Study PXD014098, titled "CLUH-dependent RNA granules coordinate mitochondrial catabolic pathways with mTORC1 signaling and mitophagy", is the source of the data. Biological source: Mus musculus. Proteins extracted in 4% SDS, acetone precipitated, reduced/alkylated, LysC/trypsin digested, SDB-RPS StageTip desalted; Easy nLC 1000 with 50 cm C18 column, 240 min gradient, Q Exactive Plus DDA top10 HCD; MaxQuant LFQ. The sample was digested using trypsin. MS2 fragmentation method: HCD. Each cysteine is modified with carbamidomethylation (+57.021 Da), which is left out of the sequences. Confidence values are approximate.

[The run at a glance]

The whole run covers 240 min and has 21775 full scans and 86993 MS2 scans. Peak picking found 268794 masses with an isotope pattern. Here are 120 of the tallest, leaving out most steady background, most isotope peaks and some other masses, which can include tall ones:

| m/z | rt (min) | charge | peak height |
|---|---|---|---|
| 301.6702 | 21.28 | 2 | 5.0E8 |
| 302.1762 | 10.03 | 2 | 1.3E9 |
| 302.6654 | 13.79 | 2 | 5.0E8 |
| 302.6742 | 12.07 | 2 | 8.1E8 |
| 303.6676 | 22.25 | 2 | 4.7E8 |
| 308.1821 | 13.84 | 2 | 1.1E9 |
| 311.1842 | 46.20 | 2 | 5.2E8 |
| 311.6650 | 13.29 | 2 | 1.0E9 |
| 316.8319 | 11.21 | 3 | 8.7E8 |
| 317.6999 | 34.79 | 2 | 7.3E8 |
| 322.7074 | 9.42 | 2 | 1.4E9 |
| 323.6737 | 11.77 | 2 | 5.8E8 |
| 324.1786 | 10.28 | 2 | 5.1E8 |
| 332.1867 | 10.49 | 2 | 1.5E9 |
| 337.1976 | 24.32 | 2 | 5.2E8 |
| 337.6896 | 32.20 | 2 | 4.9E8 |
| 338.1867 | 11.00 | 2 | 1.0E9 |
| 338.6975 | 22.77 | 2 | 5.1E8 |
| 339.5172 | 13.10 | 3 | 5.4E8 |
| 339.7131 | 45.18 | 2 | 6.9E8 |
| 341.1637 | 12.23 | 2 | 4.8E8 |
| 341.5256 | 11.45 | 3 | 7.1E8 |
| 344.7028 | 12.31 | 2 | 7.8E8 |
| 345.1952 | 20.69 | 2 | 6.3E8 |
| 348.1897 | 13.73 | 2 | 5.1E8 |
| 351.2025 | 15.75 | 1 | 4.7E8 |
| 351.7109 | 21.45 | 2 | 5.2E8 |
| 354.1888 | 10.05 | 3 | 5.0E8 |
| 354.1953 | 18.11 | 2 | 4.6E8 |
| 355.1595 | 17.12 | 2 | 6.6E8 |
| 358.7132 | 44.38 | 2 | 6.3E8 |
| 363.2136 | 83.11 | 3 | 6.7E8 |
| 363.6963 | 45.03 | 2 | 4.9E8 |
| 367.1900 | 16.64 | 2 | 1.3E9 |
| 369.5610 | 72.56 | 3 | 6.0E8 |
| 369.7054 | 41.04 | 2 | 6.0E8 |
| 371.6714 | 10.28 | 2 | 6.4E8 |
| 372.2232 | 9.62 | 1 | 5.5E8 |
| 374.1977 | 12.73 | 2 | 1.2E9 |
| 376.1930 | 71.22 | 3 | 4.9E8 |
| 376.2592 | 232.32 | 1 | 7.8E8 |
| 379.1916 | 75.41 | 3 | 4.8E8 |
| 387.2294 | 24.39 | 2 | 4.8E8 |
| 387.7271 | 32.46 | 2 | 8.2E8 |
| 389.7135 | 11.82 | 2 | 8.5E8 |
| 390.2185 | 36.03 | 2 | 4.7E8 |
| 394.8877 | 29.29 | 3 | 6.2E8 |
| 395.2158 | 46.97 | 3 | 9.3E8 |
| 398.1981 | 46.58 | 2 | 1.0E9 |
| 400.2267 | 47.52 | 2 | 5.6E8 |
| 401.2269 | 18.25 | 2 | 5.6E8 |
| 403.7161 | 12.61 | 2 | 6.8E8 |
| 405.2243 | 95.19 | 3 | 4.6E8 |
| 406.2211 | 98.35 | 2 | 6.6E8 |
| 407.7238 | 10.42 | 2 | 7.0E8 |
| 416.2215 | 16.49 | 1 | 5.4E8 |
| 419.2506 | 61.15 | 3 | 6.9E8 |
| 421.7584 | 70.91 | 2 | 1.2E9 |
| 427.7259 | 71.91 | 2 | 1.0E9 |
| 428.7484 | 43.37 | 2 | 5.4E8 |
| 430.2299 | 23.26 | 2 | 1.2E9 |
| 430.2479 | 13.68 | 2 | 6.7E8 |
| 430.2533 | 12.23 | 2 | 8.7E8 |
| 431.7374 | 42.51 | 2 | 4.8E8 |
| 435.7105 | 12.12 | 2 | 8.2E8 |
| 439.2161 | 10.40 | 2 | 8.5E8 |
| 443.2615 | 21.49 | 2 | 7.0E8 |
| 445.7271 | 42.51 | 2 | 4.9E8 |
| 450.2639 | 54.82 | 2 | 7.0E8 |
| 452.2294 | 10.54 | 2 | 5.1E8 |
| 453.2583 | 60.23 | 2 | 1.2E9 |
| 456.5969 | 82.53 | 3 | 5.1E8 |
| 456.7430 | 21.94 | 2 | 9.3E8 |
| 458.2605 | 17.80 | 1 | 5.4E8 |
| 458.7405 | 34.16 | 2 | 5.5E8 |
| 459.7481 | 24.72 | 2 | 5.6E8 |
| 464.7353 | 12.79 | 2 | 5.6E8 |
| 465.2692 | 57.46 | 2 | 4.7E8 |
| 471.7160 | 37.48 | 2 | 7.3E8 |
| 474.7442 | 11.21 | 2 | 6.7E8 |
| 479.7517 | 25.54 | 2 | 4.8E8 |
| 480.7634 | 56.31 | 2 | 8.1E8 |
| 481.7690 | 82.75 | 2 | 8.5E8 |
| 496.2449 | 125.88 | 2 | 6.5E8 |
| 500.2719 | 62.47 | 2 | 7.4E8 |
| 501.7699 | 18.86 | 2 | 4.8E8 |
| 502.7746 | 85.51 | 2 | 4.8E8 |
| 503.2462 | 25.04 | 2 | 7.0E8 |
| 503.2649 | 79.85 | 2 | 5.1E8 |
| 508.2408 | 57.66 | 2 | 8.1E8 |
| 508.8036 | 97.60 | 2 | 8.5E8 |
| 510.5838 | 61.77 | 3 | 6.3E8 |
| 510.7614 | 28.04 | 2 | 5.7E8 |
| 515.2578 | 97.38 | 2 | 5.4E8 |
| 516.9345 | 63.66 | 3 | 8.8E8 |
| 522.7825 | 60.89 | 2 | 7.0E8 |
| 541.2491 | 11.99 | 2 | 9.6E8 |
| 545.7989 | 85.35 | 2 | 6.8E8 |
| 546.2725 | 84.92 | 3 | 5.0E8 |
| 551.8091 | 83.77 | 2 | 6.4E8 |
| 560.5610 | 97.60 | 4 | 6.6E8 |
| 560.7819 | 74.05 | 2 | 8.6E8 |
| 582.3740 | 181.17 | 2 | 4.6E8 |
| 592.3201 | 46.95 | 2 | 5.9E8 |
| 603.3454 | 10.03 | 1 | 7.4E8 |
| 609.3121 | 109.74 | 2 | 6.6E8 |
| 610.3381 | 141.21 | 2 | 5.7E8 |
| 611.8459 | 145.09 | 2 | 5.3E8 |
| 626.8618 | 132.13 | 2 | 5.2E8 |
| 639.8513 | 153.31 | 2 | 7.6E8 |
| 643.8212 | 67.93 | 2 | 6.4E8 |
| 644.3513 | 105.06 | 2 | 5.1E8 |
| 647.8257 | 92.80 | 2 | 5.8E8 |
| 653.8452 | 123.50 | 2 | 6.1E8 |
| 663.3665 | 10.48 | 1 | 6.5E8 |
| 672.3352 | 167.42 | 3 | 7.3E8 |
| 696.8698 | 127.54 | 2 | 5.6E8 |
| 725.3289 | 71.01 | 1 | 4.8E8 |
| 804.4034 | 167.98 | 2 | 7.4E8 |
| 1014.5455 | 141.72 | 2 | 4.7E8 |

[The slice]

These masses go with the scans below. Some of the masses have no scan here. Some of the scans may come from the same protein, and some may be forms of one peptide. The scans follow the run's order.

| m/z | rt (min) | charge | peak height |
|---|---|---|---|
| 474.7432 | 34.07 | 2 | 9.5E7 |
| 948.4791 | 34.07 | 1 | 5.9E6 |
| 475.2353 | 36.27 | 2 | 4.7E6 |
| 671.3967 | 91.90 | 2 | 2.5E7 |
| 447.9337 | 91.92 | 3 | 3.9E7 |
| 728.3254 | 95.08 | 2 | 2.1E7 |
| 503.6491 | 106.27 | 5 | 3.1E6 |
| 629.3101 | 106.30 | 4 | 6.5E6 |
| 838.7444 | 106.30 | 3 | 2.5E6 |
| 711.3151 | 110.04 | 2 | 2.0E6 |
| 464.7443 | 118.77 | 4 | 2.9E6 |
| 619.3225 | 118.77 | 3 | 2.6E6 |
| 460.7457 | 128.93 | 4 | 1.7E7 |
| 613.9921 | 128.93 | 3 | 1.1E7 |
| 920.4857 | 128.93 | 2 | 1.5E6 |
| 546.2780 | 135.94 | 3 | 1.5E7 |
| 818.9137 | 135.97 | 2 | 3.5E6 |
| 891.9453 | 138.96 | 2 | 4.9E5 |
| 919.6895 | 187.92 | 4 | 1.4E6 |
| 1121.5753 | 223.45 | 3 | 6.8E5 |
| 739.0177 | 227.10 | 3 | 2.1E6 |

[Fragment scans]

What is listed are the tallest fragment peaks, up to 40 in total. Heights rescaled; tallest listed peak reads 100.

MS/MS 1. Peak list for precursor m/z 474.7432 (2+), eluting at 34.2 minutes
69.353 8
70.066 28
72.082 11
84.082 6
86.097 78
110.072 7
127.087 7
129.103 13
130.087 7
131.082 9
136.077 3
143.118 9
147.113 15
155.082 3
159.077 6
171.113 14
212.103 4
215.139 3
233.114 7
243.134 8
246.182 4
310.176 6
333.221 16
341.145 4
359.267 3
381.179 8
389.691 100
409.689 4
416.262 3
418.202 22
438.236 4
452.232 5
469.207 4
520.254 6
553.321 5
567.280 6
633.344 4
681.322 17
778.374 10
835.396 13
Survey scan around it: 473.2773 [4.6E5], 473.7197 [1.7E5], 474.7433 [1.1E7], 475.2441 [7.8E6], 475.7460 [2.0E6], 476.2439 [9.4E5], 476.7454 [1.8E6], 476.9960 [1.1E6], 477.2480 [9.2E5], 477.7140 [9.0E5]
Leading candidate: LGPNEQYK
Certainty: 99%
Source protein: Cytochrome c oxidase subunit NDUFA4 (Ndufa4, Q62425)
Peak labels:
immonium P	70.066
immonium K-NH3	84.082
immonium L/I	86.097
internal-GP-CO	127.087
y1-H2O	129.103
y1-NH3	130.087
immonium Y	136.077
a2	143.118
y1	147.113
internal-GP	155.082
b2	171.113
internal-PN	212.103
y2	310.176
internal-PNE	341.145
y6-NH3(2+)	381.179
y6(2+)	389.691
y7-NH3(2+)	409.689
y7(2+)	418.202
y3	438.236
internal-PNEQ	469.207
y4	567.280
y5	681.322
y6	778.374
y7	835.396

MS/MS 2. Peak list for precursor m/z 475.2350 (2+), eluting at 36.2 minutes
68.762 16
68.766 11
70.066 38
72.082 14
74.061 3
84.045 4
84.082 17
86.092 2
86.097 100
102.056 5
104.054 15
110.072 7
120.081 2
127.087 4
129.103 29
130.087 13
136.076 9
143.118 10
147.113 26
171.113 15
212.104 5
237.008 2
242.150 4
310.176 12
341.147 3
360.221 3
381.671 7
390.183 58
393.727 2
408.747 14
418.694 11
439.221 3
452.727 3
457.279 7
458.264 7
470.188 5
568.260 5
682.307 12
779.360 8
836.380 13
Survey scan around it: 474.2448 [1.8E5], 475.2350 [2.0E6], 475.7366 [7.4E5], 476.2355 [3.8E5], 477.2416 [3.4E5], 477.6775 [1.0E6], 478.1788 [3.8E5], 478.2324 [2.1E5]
Compared with scan 1, this peptide measures about 0.98 Da heavier. The peaks in common include that scan's b2, y1 and y2. Moved by the same mass, divided by the ion's charge: that scan's y3 to 439.221, y4 to 568.260, y5 to 682.307, y6 to 779.360, y6(2+) to 390.183.
Leading candidate: LGPNEQ(+0.98)YK
Certainty: 99%
Source protein: Cytochrome c oxidase subunit NDUFA4 (Ndufa4, Q62425)
Peak labels:
immonium P	70.066
immonium E-H2O	84.045
immonium K-NH3	84.082
immonium L/I	86.097
immonium E	102.056
y1-H2O	129.103
y1-NH3	130.087
immonium Y	136.076
a2	143.118
y1	147.113
b2	171.113
internal-PN	212.104
y2	310.176
internal-PNE	341.147
y6-NH3(2+)	381.671
y6(2+)	390.183
y7(2+)	418.694
y3	439.221
internal-PNEQ(+0.98)	470.188
y4	568.260
y5	682.307
y6	779.360
y7	836.380

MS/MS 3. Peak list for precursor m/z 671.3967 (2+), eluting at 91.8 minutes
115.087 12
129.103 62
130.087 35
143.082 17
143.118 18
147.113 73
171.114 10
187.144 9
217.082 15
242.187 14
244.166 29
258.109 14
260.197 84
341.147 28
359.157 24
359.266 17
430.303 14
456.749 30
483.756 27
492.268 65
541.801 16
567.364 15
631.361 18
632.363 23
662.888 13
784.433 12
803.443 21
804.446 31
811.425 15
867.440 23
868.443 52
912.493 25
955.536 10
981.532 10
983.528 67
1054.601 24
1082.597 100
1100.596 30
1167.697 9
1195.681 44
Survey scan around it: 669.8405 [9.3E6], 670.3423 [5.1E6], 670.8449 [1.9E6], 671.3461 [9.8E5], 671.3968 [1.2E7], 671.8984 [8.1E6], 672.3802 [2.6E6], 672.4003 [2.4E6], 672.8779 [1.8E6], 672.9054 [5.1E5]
Leading candidate: GITRENLQAVLK
Certainty: 99%
Source protein: Acylcarnitine hydrolase (Ces2c, Q91WG0)
Peak labels:
y1-H2O	129.103
y1-NH3	130.087
a2	143.118
y1	147.113
b2	171.114
y2-H2O	242.187
a3	244.166
y2	260.197
y3	359.266
y4	430.303
b8(2+)	456.749
b9-NH3(2+)	483.756
b9(2+)	492.268
b10(2+)	541.801
precursor-NH3(2+)	662.888
b7	784.433
b8	912.493
a9	955.536
b9	983.528
a10	1054.601
b10	1082.597
b11	1195.681

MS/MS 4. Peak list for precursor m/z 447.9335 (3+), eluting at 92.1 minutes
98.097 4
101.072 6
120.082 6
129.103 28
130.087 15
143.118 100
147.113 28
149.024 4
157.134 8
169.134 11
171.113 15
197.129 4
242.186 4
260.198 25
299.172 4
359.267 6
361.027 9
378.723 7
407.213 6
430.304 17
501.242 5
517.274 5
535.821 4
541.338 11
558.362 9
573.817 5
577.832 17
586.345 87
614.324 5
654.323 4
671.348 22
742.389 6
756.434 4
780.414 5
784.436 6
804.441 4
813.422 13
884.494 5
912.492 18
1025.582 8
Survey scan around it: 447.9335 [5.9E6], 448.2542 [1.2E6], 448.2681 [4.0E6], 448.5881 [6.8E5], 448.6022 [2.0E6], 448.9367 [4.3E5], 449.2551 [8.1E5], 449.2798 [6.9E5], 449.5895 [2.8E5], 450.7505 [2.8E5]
The same neutral mass as scan 3, at another charge and at about the same time. The peaks in common include scan 3's b2, b7, b8, y1, y2, y3 and y4.
Leading candidate: GITRENLQAVLK
Certainty: 99%
Source protein: Acylcarnitine hydrolase (Ces2c, Q91WG0)
Peak labels:
immonium Q	101.072
y1-H2O	129.103
y1-NH3	130.087
a2	143.118
y1	147.113
b2	171.113
y2-H2O	242.186
y2	260.198
internal-QAV	299.172
y3	359.267
y4	430.304
internal-TREN	501.242
y9(2+)	535.821
y5-NH3	541.338
y5	558.362
y10-NH3(2+)	577.832
y10(2+)	586.345
b6-NH3	654.323
b6	671.348
a7	756.434
b7	784.436
a8	884.494
b8	912.492

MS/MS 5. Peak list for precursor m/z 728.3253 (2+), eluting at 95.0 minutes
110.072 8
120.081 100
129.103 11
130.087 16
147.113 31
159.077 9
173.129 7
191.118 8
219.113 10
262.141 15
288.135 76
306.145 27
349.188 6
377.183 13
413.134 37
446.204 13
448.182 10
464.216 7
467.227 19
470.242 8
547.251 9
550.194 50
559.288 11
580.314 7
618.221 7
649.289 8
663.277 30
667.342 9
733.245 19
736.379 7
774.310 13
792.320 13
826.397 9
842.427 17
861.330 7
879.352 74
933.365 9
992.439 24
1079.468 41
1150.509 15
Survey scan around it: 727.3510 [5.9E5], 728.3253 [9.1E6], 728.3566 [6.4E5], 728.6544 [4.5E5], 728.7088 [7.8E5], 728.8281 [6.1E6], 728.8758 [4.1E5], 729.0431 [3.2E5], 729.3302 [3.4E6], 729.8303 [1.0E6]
Leading candidate: unidentified

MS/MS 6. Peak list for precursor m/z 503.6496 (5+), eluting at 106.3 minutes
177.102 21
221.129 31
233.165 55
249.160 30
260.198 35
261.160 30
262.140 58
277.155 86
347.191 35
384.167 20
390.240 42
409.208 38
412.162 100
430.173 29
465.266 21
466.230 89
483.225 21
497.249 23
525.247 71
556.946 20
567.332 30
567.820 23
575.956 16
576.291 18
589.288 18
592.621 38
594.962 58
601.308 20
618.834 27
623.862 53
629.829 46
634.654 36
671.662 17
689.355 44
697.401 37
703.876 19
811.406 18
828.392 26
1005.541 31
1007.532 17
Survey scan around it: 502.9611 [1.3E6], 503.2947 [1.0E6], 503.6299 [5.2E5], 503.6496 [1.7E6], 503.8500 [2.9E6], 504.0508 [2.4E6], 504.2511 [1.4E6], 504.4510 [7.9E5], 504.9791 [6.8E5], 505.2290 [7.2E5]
Leading candidate: EYHLPVNREPNSLHGGFTGFDK
Certainty: 90%
Source protein: Galactose mutarotase (Galm, Q8K157)
Peak labels:
y2	262.140
y3	409.208
b3-H2O	412.162
b3	430.173
y4	466.230
y9(2+)	483.225
internal-NREP	497.249
b4-H2O	525.247
y16(3+)	592.621
y8	828.392

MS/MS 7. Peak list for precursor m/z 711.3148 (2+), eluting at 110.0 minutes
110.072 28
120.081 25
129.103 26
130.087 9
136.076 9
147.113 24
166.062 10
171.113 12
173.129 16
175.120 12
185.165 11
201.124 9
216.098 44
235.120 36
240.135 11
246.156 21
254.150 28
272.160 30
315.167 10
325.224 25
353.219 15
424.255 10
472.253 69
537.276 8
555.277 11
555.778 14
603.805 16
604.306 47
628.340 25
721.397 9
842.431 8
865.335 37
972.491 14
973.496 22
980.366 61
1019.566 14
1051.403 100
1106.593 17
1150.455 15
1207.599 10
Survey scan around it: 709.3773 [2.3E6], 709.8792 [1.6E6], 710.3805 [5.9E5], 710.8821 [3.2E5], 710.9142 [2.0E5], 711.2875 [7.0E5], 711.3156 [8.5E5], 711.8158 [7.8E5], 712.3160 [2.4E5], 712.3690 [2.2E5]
Leading candidate: no confident match

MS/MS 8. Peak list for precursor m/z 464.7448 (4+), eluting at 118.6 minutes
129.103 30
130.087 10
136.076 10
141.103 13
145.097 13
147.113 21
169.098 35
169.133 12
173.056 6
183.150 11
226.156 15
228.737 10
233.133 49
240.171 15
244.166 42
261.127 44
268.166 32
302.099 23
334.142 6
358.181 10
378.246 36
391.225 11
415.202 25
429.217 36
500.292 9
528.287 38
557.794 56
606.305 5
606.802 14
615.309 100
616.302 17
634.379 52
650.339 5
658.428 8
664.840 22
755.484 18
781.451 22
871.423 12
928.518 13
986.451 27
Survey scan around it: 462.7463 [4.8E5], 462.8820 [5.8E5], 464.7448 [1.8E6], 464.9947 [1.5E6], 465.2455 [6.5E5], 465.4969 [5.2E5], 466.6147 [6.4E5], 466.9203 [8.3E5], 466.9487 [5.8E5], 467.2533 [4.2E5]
Leading candidate: M(+15.99)IPAVVDGEFFPRHPK
Certainty: 99%
Source protein: Acylcarnitine hydrolase (Ces2c, Q91WG0)
Peak labels:
y1-H2O	129.103
y1-NH3	130.087
internal-PA-CO	141.103
y1	147.113
internal-PA	169.098
internal-DG	173.056
y2-H2O	226.156
a2	233.133
y2	244.166
b2	261.127
internal-PAV	268.166
internal-DGE	302.099
internal-GEF	334.142
b3	358.181
y6(2+)	391.225
b4	429.217
a5	500.292
b5	528.287
y9(2+)	557.794
y10-H2O(2+)	606.305
y10(2+)	615.309
y5	634.379
y11(2+)	664.840
y6	781.451
y7	928.518

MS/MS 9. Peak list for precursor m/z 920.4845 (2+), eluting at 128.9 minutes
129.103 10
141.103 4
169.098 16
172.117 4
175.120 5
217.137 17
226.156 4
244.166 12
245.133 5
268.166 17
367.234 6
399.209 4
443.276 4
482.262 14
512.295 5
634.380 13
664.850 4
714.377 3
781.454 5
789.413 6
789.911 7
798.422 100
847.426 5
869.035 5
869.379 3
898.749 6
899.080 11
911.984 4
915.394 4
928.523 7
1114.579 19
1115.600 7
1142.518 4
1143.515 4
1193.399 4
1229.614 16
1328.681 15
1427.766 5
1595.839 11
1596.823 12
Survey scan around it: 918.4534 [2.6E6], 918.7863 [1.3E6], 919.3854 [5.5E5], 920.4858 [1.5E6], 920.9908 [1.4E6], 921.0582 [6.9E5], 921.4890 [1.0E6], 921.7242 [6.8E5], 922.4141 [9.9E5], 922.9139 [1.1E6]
Compared with scan 8, this peptide measures about 16.00 Da lighter. The peaks in common include that scan's y2, y5, y6, y7 and y11(2+). Moved by the same mass: that scan's b2 to 245.133, b5 to 512.295.
Leading candidate: MIPAVVDGEFFPRHPK
Certainty: 99%
Source protein: Acylcarnitine hydrolase (Ces2c, Q91WG0)
Peak labels:
y1-H2O	129.103
internal-PA-CO	141.103
internal-PA	169.098
a2	217.137
y2-H2O	226.156
y2	244.166
b2	245.133
internal-PAV	268.166
internal-PAVV	367.234
internal-PAVVD	482.262
b5	512.295
y5	634.380
y11(2+)	664.850
y12(2+)	714.377
y6	781.454
y14-H2O(2+)	789.413
b14-H2O(2+)	789.911
y14(2+)	798.422
b15(2+)	847.426
precursor-NH3(2+)	911.984
y7	928.523
y9	1114.579
y10	1229.614
y11	1328.681
y12	1427.766
y14	1595.839
b14	1596.823

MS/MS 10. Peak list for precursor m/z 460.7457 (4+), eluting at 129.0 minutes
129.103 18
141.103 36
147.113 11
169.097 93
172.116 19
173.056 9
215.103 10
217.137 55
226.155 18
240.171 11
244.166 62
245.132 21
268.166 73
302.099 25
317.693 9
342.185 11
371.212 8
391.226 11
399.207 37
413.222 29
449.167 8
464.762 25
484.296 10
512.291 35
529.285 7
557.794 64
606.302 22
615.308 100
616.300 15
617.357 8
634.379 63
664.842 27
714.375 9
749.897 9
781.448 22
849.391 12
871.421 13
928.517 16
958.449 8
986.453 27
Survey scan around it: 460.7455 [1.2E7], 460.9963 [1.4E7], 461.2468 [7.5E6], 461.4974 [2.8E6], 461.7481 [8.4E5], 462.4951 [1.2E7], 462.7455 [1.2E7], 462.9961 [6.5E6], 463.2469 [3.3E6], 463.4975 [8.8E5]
The same neutral mass as scan 9, at another charge and at about the same time. The peaks in common include scan 9's b2, b5, y2, y5, y6, y7, y11(2+) and y12(2+).
Leading candidate: MIPAVVDGEFFPRHPK
Certainty: 99%
Source protein: Acylcarnitine hydrolase (Ces2c, Q91WG0)
Peak labels:
y1-H2O	129.103
internal-PA-CO	141.103
y1	147.113
internal-PA	169.097
internal-DG	173.056
internal-VD	215.103
a2	217.137
y2-H2O	226.155
y2	244.166
b2	245.132
internal-PAV	268.166
internal-DGE	302.099
y5(2+)	317.693
b3	342.185
y6(2+)	391.226
b4	413.222
internal-DGEF	449.167
y7(2+)	464.762
a5	484.296
b5	512.291
y8(2+)	529.285
y9(2+)	557.794
y10-H2O(2+)	606.302
y10(2+)	615.308
y5-NH3	617.357
y5	634.379
y11(2+)	664.842
y12(2+)	714.375
y13(2+)	749.897
y6	781.448
y7	928.517

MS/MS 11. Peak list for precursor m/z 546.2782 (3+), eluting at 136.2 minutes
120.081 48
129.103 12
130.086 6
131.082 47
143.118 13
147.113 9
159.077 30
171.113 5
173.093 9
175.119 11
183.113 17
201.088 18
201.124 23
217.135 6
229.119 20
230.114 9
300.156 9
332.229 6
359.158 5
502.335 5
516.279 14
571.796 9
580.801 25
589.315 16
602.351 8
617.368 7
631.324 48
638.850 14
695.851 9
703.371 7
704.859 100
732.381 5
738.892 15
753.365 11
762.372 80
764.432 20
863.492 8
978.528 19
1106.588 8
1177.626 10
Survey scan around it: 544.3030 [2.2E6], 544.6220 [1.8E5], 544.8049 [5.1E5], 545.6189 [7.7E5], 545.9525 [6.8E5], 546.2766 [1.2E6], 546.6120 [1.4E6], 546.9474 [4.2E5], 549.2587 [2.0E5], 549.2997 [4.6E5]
Leading candidate: LDFTEEEELLSRR
Certainty: 99%
Source protein: Acylcarnitine hydrolase (Ces2c, Q91WG0)
Peak labels:
immonium F	120.081
y1	175.119
a2	201.124
b2	229.119
y8(2+)	516.279
y9-H2O(2+)	571.796
y9(2+)	580.801
y10(2+)	631.324
y11-H2O(2+)	695.851
y11(2+)	704.859
y12-H2O(2+)	753.365
y12(2+)	762.372

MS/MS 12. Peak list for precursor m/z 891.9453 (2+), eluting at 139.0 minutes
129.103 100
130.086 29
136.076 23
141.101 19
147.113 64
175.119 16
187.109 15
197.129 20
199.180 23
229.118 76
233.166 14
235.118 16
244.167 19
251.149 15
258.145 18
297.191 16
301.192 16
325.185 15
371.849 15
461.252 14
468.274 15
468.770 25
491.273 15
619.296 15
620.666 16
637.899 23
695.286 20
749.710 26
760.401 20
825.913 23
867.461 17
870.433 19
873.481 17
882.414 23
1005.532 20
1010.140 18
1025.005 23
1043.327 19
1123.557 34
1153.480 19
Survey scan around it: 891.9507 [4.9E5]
Leading candidate: no reliable match

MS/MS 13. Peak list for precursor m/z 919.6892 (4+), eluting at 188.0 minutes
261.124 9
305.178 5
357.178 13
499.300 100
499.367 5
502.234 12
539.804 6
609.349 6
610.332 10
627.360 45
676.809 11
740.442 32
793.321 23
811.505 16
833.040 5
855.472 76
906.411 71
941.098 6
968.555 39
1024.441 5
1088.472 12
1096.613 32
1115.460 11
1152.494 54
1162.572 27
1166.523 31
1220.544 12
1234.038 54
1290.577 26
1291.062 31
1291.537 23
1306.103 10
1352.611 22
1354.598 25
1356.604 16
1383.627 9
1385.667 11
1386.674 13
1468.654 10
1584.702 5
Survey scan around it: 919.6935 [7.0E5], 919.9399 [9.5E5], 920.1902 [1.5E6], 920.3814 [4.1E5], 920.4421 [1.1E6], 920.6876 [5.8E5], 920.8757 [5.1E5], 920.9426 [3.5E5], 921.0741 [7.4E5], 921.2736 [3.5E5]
Leading candidate: HGNPNSEGLPYWPVMDHDEQYLQLDIQPAVGR
Certainty: 90%
Source protein: Acylcarnitine hydrolase (Ces2c, Q91WG0)
Peak labels:
internal-PY	261.124
internal-QLD	357.178
y5	499.300
b10(2+)	502.234
y10-H2O(2+)	539.804
y6-NH3	610.332
y6	627.360
b12(2+)	676.809
y7	740.442
b8	793.321
y8	855.472
b9	906.411
b24(3+)	941.098
y9	968.555
b19(2+)	1088.472
y10	1096.613
b20(2+)	1152.494
y20(2+)	1162.572
b11	1166.523
b21(2+)	1234.038
b22(2+)	1290.577
b12	1352.611
b23(2+)	1354.598
y23(2+)	1385.667
b25(2+)	1468.654

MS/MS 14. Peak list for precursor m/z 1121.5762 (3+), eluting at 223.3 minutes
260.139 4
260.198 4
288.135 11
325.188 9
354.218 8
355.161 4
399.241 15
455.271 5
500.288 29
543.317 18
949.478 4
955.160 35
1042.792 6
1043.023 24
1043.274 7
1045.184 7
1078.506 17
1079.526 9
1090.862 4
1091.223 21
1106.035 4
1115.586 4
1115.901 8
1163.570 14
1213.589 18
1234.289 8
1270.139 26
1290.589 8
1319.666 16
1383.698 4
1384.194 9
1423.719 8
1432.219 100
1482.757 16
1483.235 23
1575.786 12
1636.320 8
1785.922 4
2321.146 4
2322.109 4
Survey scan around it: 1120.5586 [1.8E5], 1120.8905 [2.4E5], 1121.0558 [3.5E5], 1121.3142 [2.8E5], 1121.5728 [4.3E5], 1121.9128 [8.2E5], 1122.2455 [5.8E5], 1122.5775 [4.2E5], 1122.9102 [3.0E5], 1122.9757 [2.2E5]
Leading candidate: VLWTPQVLTNGVQFFRVSPDGEEGYPGELK
Certainty: 90%
Source protein: Galactose mutarotase (Galm, Q8K157)
Peak labels:
internal-WT-CO	260.139
y2	260.198
internal-WT	288.135
internal-PQV	325.188
b3	399.241
b4	500.288
y5	543.317
y10	1078.506
y20(2+)	1106.035
precursor-NH3(3+)	1115.901
y22(2+)	1213.589
y23(2+)	1270.139
y12	1290.589
y24(2+)	1319.666
y25(2+)	1383.698
y25(2+) M+1	1384.194
y26-NH3(2+)	1423.719
y26(2+)	1432.219
y27(2+)	1482.757
y28(2+)	1575.786

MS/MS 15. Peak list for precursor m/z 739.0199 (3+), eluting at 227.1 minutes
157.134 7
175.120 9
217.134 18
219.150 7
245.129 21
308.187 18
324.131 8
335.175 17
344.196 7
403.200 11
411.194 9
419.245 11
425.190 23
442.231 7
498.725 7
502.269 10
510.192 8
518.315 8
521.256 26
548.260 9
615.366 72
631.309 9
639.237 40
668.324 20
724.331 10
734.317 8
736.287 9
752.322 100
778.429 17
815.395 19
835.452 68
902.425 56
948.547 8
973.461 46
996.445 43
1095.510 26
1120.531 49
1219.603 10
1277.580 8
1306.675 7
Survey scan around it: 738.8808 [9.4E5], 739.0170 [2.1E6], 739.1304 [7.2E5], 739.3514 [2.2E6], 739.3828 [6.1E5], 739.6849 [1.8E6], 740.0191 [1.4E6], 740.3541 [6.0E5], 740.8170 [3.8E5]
Leading candidate: ADHADEIPFVFASFFWGMK
Certainty: 99%
Source protein: Acylcarnitine hydrolase (Ces2c, Q91WG0)
Peak labels:
internal-PF-CO	217.134
internal-PF	245.129
b3	324.131
y3	335.175
internal-PFV	344.196
b8(2+)	425.190
b9(2+)	498.725
b5	510.192
y4	521.256
b10(2+)	548.260
y16(3+)	631.309
b6	639.237
y5	668.324
a7	724.331
b7-H2O	734.317
b7	752.322
y6	815.395
y7	902.425
y8	973.461
b9	996.445
b10	1095.510
y9	1120.531
y10	1219.603

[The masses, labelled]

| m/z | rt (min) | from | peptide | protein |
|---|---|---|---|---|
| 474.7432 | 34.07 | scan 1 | LGPNEQYK | Ndufa4 |
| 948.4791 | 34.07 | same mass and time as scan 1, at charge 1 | LGPNEQYK | Ndufa4 |
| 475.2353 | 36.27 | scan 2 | LGPNEQ(+0.98)YK | Ndufa4 |
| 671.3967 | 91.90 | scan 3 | GITRENLQAVLK | Ces2c |
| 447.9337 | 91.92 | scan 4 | GITRENLQAVLK | Ces2c |
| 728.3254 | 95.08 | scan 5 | not assigned | - |
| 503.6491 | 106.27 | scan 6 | EYHLPVNREPNSLHGGFTGFDK | Galm |
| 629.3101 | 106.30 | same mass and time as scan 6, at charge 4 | EYHLPVNREPNSLHGGFTGFDK | Galm |
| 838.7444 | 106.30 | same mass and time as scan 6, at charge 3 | EYHLPVNREPNSLHGGFTGFDK | Galm |
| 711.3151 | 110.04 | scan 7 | not assigned | - |
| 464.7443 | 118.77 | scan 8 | M(+15.99)IPAVVDGEFFPRHPK | Ces2c |
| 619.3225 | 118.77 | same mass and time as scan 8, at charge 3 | M(+15.99)IPAVVDGEFFPRHPK | Ces2c |
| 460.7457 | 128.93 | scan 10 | MIPAVVDGEFFPRHPK | Ces2c |
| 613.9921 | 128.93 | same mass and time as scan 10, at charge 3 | MIPAVVDGEFFPRHPK | Ces2c |
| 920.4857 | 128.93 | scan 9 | MIPAVVDGEFFPRHPK | Ces2c |
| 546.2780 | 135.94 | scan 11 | LDFTEEEELLSRR | Ces2c |
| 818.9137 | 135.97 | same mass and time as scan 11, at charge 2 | LDFTEEEELLSRR | Ces2c |
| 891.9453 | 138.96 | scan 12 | not assigned | - |
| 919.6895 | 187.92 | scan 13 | HGNPNSEGLPYWPVMDHDEQYLQLDIQPAVGR | Ces2c |
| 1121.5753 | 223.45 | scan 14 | VLWTPQVLTNGVQFFRVSPDGEEGYPGELK | Galm |
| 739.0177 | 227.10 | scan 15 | ADHADEIPFVFASFFWGMK | Ces2c |

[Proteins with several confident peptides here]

- Scans 3, 4, 8, 9, 10, 11, 13 and 15: 5 peptides of Acylcarnitine hydrolase (Ces2c, Q91WG0). These scans cover residues 311-326, 364-375, 457-488 and 499-530 of its 561 residues.
- Scans 6 and 14: 2 peptides of Galactose mutarotase (Galm, Q8K157). These scans cover residues 94-145 of its 342 residues.